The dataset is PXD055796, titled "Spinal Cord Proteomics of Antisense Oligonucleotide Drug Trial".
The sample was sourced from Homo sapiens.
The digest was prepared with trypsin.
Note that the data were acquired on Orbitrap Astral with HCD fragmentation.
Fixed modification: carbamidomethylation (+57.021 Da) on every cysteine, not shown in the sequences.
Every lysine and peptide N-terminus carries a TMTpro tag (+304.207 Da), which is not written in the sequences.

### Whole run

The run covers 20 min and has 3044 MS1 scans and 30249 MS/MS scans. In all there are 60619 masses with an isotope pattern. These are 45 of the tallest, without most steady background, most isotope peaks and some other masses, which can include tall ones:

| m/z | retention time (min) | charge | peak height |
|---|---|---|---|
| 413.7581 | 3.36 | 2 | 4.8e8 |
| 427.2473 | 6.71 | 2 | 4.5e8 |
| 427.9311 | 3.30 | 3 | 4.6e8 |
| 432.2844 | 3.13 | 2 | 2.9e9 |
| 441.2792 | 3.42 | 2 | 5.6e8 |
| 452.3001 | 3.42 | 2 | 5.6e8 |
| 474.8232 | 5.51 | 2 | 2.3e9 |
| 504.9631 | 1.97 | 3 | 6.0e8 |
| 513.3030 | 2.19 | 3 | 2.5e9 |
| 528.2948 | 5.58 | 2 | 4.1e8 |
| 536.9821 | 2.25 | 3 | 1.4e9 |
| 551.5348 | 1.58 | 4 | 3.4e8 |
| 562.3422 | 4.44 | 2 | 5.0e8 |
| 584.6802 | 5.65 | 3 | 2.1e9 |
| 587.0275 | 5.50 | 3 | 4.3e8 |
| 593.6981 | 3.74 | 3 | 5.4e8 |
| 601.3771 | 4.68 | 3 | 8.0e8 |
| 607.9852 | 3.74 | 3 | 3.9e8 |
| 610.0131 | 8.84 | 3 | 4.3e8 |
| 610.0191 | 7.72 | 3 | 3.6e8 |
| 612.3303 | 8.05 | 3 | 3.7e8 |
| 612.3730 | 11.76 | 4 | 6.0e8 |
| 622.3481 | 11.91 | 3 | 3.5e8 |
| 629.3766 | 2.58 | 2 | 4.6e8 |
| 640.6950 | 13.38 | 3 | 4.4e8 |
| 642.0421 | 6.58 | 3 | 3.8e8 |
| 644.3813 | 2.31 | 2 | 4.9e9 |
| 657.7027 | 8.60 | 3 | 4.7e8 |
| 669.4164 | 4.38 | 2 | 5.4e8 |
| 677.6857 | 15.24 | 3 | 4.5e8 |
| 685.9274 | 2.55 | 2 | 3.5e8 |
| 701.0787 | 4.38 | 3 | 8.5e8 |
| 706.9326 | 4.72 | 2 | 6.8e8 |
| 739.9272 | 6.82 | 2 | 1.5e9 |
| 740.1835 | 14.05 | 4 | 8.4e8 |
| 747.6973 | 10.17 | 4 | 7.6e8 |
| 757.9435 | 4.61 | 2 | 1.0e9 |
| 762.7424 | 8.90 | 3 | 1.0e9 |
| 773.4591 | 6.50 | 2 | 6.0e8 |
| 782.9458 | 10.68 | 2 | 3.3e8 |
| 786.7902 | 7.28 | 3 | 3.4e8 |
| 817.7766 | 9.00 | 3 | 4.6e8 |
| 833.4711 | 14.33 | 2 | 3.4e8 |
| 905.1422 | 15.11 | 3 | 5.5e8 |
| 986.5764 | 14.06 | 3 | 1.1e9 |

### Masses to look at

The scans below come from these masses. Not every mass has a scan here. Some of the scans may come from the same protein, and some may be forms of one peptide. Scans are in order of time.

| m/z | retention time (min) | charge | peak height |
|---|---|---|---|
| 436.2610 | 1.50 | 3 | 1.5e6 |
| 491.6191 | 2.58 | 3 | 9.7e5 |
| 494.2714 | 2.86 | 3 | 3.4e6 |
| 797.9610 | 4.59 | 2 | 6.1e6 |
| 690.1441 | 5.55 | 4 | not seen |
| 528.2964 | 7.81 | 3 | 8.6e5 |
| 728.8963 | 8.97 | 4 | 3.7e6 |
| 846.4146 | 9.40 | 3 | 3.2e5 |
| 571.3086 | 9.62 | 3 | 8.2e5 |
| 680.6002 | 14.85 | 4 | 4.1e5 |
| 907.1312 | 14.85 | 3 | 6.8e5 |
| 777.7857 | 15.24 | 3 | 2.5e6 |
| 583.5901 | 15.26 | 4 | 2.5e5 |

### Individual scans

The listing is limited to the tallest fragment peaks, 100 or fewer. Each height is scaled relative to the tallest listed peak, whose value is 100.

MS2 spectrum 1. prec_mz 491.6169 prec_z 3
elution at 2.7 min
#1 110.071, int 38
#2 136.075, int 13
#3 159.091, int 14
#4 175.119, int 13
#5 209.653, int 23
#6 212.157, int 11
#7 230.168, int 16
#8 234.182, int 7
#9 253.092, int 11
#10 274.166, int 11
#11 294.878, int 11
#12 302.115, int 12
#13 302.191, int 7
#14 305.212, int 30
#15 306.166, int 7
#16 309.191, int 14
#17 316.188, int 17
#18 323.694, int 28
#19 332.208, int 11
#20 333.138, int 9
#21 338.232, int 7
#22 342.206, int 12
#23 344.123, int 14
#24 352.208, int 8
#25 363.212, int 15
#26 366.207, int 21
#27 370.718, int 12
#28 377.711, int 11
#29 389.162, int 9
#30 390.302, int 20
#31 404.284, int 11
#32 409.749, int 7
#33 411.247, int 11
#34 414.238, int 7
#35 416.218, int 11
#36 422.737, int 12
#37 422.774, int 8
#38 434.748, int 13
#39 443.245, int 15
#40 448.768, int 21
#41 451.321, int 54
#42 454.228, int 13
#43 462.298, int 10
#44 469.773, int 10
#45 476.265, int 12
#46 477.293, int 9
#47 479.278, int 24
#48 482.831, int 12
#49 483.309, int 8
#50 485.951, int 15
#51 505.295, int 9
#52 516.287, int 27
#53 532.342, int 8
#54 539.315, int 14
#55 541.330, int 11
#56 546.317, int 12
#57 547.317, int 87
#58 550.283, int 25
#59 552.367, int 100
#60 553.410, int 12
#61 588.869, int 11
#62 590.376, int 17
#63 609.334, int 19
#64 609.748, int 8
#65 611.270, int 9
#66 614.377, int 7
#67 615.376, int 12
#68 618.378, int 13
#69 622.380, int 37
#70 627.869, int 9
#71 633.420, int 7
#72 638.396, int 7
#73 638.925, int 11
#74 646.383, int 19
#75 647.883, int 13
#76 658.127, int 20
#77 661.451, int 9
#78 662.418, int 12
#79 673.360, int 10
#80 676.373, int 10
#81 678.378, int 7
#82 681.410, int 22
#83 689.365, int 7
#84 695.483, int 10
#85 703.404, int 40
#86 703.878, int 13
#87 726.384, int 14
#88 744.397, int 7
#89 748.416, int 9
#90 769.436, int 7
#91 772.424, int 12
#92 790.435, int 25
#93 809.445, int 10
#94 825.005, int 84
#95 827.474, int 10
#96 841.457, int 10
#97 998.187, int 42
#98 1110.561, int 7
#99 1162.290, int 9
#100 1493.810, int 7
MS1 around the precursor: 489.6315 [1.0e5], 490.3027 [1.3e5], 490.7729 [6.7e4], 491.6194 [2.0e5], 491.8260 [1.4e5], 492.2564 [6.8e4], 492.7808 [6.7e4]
Likeliest peptide: GGAGVGSMTK (confidence 99%)
Protein: Small ribosomal subunit protein eS19 (RPS19, P39019)
Fragment assignments: intact tag at 305.212, y3 2+ at 342.206, y5 2+ at 414.238, y1 at 451.321, a3 at 462.298, prec-NH3 3+ at 485.951, b4 at 547.317, y2 at 552.367, b5 at 646.383, b6 at 703.404, b7-H2O at 772.424, b7 at 790.435, y5-H2O at 809.445, y5 at 827.474

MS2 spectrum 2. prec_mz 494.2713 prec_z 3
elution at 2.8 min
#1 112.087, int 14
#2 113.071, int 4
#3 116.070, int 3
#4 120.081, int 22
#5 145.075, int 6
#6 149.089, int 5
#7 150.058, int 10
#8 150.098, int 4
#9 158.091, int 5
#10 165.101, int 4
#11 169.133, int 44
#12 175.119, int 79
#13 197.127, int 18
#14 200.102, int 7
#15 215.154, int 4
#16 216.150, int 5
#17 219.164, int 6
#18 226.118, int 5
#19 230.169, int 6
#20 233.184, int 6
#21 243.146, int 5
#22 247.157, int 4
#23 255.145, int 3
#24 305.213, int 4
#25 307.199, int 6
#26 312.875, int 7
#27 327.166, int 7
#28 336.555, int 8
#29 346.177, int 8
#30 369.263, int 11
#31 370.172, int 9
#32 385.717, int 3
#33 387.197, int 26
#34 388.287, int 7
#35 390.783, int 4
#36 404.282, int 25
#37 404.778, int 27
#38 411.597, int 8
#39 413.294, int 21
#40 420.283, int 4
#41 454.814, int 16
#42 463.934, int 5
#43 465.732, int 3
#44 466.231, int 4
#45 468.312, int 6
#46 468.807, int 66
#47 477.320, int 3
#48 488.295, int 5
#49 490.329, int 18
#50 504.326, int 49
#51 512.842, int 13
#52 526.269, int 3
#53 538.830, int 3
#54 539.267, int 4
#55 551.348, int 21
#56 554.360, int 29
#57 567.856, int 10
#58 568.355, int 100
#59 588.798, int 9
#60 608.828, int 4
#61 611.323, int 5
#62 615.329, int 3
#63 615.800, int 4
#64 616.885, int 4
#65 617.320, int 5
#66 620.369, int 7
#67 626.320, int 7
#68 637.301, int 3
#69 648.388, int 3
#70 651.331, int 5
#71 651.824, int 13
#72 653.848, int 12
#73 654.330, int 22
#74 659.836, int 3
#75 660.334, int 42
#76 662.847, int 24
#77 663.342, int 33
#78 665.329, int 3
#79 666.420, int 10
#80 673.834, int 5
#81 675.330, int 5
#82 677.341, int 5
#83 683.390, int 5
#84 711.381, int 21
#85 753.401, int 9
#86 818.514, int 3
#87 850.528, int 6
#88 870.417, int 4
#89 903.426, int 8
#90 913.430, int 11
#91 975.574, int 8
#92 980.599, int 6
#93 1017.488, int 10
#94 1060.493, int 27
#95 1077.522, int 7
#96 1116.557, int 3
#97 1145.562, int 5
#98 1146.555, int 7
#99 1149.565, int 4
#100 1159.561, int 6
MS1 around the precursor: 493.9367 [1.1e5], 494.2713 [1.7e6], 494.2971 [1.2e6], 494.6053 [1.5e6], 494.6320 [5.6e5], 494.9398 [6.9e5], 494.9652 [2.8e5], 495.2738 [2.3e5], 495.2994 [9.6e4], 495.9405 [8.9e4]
Likeliest peptide: VFCVQRPDR (confidence 98%)
Protein: Angio-associated migratory cell protein (AAMP, Q13685)
Fragment assignments: imm R-NH3 at 112.087, imm F at 120.081, y1-NH3 at 158.091, y1 at 175.119, intact tag at 305.213, y3-NH3 at 370.172, y6 2+ at 385.717, y3 at 387.197, b1 at 404.282, y7 2+ at 465.732, y7 2+ iso1 at 466.231, y4-NH3 at 526.269, y8 2+ at 539.267, b2 at 551.348, b8 2+ at 653.848, y5-NH3 at 654.330, a3 at 683.390, b3 at 711.381, y6-NH3 at 753.401, y7-NH3 at 913.430, y8-NH3 at 1060.493, y8 at 1077.522

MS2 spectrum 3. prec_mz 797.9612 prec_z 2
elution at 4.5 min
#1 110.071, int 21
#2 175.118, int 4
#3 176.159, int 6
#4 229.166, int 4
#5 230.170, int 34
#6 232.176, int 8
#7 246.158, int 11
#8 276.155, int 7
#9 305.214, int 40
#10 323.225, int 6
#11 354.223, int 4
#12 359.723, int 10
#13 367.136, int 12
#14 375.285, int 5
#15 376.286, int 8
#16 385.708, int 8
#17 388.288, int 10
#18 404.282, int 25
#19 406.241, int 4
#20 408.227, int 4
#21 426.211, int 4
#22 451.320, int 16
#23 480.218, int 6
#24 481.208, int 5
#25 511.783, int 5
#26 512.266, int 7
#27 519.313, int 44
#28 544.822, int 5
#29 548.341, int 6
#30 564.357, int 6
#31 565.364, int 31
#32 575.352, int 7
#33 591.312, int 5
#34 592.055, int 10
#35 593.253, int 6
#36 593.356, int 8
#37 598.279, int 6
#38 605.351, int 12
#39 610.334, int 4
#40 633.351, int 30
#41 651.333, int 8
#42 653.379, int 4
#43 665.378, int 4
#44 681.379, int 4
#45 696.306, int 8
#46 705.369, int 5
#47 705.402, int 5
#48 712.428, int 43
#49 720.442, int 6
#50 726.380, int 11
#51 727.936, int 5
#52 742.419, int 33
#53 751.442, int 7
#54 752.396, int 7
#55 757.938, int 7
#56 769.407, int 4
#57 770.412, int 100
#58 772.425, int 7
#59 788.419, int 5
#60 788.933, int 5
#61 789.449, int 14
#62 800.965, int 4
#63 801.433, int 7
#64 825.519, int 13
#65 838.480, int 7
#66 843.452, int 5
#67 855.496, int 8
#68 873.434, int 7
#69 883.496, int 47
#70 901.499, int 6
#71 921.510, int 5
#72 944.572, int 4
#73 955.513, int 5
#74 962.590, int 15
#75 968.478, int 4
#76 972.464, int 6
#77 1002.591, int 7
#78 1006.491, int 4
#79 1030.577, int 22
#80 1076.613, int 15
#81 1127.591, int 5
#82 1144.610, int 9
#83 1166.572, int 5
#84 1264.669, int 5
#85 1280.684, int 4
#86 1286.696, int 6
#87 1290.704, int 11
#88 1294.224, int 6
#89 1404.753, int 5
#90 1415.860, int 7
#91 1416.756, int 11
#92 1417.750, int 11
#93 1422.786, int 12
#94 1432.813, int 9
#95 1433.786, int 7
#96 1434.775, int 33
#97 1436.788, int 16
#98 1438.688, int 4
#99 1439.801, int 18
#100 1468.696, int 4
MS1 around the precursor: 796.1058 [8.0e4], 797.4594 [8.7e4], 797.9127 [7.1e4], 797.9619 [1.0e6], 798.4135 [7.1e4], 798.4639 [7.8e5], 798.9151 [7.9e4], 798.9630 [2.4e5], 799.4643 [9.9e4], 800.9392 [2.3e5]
Likeliest peptide: VDNHLFNK (confidence 99%)
Protein: Phosphatidylinositol 5-phosphate 4-kinase type-2 alpha (PIP4K2A, P48426) (or a close relative)
Fragment assignments: imm H at 110.071, intact tag at 305.214, internal DNH at 367.136, a1 at 376.286, b4 2+ at 385.708, b1 at 404.282, y1 at 451.320, internal DNHL at 480.218, internal NHLF at 512.266, b2 at 519.313, y2-NH3 at 548.341, y2 at 565.364, a3 at 605.351, b3 at 633.351, y3 at 712.428, a4 at 742.419, b4-H2O at 752.396, b4 at 770.412, prec-NH3 2+ at 789.449, y4 at 825.519, a5 at 855.496, b5 at 883.496, y5 at 962.590, b6 at 1030.577, y6 at 1076.613, b7-NH3 at 1127.591, b7 at 1144.610

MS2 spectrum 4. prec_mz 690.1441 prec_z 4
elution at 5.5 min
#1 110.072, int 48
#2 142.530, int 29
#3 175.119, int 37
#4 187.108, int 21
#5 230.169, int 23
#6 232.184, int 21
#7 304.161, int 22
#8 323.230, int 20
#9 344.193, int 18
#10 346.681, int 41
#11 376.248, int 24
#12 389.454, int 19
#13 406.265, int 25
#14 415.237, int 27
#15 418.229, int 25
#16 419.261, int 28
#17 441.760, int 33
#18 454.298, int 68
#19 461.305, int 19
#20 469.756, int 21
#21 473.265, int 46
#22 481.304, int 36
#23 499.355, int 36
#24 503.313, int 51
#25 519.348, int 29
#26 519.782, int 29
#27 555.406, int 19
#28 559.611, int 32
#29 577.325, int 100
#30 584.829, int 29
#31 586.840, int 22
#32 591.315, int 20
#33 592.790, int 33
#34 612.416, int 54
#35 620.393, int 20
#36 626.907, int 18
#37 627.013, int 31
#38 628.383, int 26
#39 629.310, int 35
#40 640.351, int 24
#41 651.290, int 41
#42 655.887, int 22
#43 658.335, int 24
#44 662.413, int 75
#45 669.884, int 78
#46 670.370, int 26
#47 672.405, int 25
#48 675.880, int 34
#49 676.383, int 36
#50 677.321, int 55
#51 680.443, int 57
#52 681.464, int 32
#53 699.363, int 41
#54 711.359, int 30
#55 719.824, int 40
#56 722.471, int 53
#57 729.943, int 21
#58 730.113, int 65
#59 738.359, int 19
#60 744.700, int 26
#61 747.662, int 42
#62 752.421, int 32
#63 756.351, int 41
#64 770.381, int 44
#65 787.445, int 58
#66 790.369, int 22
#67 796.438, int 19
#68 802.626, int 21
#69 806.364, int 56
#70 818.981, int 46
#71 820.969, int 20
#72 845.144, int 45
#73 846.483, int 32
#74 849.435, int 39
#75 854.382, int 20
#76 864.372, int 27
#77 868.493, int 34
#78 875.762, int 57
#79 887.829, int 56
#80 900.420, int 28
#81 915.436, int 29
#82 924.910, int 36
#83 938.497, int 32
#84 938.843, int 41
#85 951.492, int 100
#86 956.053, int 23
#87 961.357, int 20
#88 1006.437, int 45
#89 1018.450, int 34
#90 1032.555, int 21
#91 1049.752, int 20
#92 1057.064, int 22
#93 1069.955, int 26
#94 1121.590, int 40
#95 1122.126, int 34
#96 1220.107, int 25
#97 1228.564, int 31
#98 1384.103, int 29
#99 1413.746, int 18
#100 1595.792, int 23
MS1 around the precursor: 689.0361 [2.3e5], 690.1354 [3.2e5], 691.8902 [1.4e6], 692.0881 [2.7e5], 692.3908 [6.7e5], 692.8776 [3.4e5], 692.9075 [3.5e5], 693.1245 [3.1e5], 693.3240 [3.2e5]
Likeliest peptide: TITSEDVAEM[Oxidation]HNILKK (confidence 98%)
Protein: Phosphatidylinositol 5-phosphate 4-kinase type-2 alpha (PIP4K2A, P48426)
Fragment assignments: imm H at 110.072, b1 at 406.265, y6 3+ at 454.298, y7 3+ at 503.313, b2 at 519.348, y4 2+ at 555.406, y5 2+ at 612.416, b3 at 620.393, y8 2+ at 818.981, b6 at 951.492, b7-H2O at 1032.555, b8 at 1121.590

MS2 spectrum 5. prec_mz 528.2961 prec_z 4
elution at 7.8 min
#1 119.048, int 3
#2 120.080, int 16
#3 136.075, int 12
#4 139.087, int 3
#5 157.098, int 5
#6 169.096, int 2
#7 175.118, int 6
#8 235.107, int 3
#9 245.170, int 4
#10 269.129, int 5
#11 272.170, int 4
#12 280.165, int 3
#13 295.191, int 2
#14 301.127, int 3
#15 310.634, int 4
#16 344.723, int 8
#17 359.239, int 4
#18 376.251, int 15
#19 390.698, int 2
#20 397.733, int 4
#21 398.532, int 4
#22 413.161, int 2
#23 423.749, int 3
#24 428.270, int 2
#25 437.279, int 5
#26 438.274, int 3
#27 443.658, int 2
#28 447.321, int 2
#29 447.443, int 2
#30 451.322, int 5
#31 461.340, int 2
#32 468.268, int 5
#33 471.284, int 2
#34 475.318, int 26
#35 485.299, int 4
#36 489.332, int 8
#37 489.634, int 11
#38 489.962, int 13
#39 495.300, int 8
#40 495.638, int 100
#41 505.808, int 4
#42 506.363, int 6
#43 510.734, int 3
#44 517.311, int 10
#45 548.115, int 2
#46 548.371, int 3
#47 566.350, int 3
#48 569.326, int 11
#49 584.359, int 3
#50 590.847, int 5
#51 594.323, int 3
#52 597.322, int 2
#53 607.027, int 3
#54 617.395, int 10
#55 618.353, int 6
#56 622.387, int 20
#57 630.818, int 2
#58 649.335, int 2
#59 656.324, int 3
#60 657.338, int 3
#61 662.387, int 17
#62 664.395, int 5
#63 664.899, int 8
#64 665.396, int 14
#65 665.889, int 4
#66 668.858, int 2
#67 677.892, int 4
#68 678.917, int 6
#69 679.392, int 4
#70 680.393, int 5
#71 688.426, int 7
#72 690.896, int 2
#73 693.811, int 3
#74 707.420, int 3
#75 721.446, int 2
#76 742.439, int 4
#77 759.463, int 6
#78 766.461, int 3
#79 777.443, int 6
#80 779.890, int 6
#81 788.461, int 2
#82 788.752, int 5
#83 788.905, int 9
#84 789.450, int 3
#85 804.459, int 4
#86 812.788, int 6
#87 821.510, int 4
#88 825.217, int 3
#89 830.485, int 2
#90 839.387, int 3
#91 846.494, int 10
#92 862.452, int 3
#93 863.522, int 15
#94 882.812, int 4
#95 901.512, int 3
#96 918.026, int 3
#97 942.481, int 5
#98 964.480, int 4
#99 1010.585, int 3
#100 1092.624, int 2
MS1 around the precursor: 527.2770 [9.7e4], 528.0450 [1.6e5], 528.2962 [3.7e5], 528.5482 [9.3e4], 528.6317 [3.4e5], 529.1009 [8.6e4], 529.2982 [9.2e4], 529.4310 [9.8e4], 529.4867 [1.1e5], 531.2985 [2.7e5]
Likeliest peptide: ALQAAYGASAPSVTSAALR picked at isotope +1 (confidence 99%)
Protein: Aflatoxin B1 aldehyde reductase member 2 (AKR7A2, O43488)
Fragment assignments: imm Y at 136.075, y1 at 175.118, y3 at 359.239, b1 at 376.251, a2 at 461.340, b2 at 489.332, y5 at 517.311, y13 2+ at 594.323, b3 at 617.395, y6 at 618.353, b4 at 688.426, b5-NH3 at 742.439, b5 at 759.463, y8 at 804.459, y9 at 901.512

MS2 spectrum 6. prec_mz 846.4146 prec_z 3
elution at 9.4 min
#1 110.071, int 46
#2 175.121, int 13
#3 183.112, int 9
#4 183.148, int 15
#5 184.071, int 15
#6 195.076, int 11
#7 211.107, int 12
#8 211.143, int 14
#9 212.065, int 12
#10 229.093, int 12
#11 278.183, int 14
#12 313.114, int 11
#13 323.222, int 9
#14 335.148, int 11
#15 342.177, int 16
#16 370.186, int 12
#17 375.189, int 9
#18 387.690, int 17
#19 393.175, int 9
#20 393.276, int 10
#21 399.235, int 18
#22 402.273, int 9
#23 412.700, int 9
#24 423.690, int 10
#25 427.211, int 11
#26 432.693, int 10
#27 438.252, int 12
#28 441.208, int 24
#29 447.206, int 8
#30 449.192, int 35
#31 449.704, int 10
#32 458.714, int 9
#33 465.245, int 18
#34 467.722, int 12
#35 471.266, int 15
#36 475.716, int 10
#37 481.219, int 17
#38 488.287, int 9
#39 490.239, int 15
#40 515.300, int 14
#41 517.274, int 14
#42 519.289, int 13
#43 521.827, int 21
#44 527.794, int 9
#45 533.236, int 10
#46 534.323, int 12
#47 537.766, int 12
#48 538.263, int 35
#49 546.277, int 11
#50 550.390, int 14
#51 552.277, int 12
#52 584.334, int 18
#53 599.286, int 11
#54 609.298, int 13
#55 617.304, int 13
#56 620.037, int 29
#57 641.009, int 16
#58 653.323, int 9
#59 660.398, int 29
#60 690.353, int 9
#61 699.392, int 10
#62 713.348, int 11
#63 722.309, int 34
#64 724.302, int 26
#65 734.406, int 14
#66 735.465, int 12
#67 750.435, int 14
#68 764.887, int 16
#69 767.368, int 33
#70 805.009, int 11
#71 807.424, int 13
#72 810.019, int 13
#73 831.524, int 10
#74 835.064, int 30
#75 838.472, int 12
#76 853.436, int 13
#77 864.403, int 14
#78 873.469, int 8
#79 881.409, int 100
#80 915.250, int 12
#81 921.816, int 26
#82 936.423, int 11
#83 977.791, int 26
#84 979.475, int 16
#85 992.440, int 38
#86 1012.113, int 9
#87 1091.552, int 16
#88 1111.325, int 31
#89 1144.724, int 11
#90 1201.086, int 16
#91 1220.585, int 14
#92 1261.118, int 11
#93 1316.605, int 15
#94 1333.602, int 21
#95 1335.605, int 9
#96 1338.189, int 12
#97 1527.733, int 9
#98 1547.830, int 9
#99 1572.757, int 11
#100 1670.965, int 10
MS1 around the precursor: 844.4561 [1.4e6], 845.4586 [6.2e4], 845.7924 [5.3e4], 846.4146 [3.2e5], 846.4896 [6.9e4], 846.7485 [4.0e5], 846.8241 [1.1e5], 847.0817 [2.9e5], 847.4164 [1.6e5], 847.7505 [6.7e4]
Likeliest peptide: CSTNNPLLNNLGNVCINCR (confidence 99%)
Protein: Intraflagellar transport protein 122 homolog (IFT122, Q9HBG6)
Fragment assignments: y1 at 175.121, y2 at 335.148, internal LNN at 342.177, y3 at 449.192, b1 at 465.245, b2 at 552.277, b3 at 653.323, y5 at 722.309, b4 at 767.368, b5 at 881.409, y8 at 992.440, b7 at 1091.552, y11 at 1333.602

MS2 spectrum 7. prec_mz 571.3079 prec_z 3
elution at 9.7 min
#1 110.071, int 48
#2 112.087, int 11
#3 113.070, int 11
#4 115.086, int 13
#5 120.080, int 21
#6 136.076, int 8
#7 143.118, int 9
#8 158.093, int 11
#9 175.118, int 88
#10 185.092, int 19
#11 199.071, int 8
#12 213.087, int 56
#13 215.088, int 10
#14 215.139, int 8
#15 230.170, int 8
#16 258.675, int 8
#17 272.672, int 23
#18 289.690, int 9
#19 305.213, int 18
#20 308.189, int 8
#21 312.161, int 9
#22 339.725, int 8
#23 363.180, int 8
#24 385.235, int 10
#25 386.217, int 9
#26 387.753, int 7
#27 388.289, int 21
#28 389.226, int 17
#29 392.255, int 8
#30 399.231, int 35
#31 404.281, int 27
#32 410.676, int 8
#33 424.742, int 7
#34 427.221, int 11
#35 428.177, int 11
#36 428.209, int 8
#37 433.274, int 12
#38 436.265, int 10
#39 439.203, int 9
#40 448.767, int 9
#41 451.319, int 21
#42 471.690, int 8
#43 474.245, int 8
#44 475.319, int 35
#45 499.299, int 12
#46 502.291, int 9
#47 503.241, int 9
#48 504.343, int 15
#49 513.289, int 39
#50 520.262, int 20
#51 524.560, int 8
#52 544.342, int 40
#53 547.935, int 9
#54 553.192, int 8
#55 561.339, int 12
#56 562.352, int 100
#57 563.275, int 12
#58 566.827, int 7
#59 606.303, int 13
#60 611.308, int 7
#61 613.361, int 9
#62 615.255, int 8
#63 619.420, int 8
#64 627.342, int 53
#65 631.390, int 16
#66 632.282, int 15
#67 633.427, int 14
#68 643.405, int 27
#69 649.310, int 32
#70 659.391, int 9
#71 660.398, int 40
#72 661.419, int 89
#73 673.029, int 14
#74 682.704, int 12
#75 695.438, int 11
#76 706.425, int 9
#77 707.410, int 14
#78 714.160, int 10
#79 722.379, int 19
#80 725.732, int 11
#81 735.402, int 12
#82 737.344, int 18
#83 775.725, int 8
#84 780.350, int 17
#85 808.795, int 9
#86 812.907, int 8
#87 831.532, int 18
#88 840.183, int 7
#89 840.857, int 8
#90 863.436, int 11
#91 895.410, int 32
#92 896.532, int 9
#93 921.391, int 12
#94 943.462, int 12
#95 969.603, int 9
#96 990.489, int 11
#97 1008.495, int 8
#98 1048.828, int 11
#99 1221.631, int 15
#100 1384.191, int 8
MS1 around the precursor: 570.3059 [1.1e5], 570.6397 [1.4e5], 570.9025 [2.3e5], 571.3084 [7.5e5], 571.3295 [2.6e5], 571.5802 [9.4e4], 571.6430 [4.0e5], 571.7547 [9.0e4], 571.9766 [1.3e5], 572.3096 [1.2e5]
Likeliest peptide: VASVLGTMEMGR[Deamidated]R (confidence 90%)
Protein: Aflatoxin B1 aldehyde reductase member 2 (AKR7A2, O43488)
Fragment assignments: imm R-NH3 at 112.087, y1-NH3 at 158.093, y1 at 175.118, intact tag at 305.213, y3 at 389.226, b1 at 404.281, b2 at 475.319, y4-NH3 at 503.241, y4 at 520.262, b3-H2O at 544.342, b3 at 562.352, y5-NH3 at 632.282, a4 at 633.427, b4-H2O at 643.405, y5 at 649.310, b4 at 661.419, y6 at 780.350, b6 at 831.532, y8-NH3 at 921.391

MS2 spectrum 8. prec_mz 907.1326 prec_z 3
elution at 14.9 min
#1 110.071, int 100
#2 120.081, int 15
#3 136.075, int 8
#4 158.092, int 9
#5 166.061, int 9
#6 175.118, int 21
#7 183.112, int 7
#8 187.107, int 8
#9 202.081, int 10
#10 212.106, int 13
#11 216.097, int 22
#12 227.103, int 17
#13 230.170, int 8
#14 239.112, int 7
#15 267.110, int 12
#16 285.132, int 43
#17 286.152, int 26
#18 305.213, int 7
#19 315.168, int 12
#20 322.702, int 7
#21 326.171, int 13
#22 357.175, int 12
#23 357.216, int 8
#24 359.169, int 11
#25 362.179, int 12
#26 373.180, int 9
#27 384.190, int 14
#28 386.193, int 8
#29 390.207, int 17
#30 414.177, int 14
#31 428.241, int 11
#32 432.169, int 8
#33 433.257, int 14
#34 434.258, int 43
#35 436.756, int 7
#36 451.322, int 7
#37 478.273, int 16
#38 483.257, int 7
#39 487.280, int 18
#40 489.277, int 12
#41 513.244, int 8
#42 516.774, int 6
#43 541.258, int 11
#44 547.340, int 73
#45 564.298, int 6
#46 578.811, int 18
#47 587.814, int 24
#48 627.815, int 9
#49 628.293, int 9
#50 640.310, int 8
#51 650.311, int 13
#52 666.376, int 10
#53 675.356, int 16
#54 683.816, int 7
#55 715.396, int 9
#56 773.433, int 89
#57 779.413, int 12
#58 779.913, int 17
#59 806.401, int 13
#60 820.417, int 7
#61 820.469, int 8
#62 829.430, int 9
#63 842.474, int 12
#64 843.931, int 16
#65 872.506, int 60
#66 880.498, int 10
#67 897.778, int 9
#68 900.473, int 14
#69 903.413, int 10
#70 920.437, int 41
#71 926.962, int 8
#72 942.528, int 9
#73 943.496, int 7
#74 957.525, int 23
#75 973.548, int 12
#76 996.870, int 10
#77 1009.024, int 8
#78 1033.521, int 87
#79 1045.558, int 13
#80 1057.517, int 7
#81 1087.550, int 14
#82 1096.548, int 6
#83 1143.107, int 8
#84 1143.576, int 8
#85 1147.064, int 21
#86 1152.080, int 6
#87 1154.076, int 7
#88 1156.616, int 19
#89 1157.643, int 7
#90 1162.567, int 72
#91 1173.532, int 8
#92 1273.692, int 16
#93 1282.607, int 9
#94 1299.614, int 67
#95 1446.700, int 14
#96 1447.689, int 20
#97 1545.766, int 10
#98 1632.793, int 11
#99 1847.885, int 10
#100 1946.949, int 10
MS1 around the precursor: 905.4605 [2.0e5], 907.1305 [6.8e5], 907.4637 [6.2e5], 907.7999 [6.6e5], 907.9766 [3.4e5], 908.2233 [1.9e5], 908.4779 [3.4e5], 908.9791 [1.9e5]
Likeliest peptide: ELPEVTNSVFHEINMWVSQR (confidence 99%)
Protein: Monoglyceride lipase (MGLL, Q99685)
Fragment assignments: imm H at 110.071, imm F at 120.081, y1-NH3 at 158.092, y1 at 175.118, internal SV at 187.107, internal NS at 202.081, internal TN at 216.097, internal PE at 227.103, internal HE-CO at 239.112, internal HE at 267.110, internal FH at 285.132, y2-NH3 at 286.152, intact tag at 305.213, internal VTN at 315.168, internal PEV at 326.171, internal EIN at 357.175, y3-NH3 at 373.180, y3 at 390.207, internal FHE at 414.177, internal NMW at 432.169, b1 at 434.258, y4 at 489.277, internal VFHE at 513.244, internal PEVTN at 541.258, b2 at 547.340, internal PEVTNS at 628.293, y10 2+ at 650.311, y5 at 675.356, b4 at 773.433, b11 2+ at 779.413, b11 2+ iso1 at 779.913, y6 at 806.401, b12 2+ at 843.931, b5 at 872.506, b13 2+ at 900.473, y7-NH3 at 903.413, y7 at 920.437, b6 at 973.548, y8 at 1033.521, y19 2+ at 1143.576, b8-H2O at 1156.616, y9 at 1162.567, b9 at 1273.692, y10-NH3 at 1282.607, y10 at 1299.614, y11 at 1446.700, y12 at 1545.766, y13 at 1632.793, y15 at 1847.885, y16 at 1946.949

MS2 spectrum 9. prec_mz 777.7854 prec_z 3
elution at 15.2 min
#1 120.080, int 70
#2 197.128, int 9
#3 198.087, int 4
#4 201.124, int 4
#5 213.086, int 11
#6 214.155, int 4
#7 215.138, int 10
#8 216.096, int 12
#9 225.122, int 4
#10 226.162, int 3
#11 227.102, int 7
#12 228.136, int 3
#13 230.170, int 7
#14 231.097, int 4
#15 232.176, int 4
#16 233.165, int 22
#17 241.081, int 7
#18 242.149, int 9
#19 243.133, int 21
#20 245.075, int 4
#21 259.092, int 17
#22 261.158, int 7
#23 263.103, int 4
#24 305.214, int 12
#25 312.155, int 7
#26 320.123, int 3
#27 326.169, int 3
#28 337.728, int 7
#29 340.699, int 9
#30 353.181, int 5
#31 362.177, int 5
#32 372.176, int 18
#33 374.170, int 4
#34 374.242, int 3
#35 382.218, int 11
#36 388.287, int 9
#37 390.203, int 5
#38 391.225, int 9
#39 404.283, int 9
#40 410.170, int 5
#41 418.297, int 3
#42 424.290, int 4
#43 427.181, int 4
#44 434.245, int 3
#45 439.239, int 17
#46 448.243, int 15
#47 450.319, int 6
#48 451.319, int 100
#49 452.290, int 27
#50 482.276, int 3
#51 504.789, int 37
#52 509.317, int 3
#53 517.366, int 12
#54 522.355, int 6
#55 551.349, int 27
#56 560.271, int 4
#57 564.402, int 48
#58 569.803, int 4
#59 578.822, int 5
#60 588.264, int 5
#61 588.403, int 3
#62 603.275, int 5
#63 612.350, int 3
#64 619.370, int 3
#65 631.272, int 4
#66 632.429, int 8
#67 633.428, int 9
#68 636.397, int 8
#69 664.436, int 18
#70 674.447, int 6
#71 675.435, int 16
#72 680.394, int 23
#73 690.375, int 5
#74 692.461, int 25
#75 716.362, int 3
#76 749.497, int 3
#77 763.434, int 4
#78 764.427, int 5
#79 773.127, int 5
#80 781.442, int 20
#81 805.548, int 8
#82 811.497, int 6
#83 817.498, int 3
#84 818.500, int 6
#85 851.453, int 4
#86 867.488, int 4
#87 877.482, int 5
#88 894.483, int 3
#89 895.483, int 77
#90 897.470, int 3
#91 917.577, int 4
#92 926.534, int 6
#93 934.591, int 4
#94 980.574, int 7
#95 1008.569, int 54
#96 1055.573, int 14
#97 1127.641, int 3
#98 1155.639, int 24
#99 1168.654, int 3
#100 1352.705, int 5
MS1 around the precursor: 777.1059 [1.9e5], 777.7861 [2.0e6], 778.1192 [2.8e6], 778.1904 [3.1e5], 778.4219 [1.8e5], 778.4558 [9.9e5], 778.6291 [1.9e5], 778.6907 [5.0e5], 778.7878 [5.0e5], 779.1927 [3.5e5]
Likeliest peptide: FVETNLFLEEIQIK (confidence 99%)
Protein: N-terminal kinase-like protein (SCYL1, Q96KG9)
Fragment assignments: imm F at 120.080, internal TN-H2O at 198.087, internal ET-H2O at 213.086, internal IQ-CO at 214.155, internal LE-CO at 215.138, internal TN at 216.096, internal LE-H2O at 225.122, y1 2+ at 226.162, internal NL at 228.136, internal ET at 231.097, internal LF-CO at 233.165, internal EE-H2O at 241.081, internal IQ at 242.149, internal LE at 243.133, internal EE at 259.092, internal LF at 261.158, intact tag at 305.214, internal LEE at 372.176, internal LFL at 374.242, internal FLE at 390.203, a1 at 424.290, y1 at 451.319, b2 at 551.349, y2 at 564.402, y3-NH3 at 675.435, b3 at 680.394, y3 at 692.461, b4-H2O at 763.434, b4 at 781.442, y4 at 805.548, a5 at 867.488, b5-H2O at 877.482, b5 at 895.483, y5 at 934.591, a6 at 980.574, b6 at 1008.569, a7 at 1127.641, b7 at 1155.639

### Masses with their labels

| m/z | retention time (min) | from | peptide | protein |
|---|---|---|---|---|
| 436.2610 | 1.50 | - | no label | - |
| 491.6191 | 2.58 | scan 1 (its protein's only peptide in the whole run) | GGAGVGSMTK | RPS19 (rests on one peptide) |
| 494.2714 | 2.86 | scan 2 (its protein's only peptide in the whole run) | VFCVQRPDR | AAMP (rests on one peptide) |
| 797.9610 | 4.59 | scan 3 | VDNHLFNK | PIP4K2A (or a close relative) |
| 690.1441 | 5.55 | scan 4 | TITSEDVAEM[Oxidation]HNILKK | PIP4K2A |
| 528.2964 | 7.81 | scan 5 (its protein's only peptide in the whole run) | ALQAAYGASAPSVTSAALR picked at isotope +1 | AKR7A2 (rests on one peptide) |
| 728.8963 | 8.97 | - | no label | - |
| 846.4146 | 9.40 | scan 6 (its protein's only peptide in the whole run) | CSTNNPLLNNLGNVCINCR | IFT122 (rests on one peptide) |
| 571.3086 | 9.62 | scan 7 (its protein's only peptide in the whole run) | VASVLGTMEMGR[Deamidated]R | AKR7A2 (rests on one peptide) |
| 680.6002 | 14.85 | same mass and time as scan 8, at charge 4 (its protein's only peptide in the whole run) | ELPEVTNSVFHEINMWVSQR | MGLL (rests on one peptide) |
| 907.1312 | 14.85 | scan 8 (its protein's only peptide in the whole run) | ELPEVTNSVFHEINMWVSQR | MGLL (rests on one peptide) |
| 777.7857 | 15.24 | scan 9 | FVETNLFLEEIQIK | SCYL1 |
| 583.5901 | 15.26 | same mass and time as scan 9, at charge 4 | FVETNLFLEEIQIK | SCYL1 |

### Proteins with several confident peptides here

- Scans 3 and 4: 2 peptides of Phosphatidylinositol 5-phosphate 4-kinase type-2 alpha (PIP4K2A, P48426). These scans cover residues 74-81 and 146-161 of its 406 residues. 1 of the peptides could also come from a close relative.
- Scans 5 and 7: 2 peptides of Aflatoxin B1 aldehyde reductase member 2 (AKR7A2, O43488). These scans cover residues 38-50 and 279-297 of its 359 residues.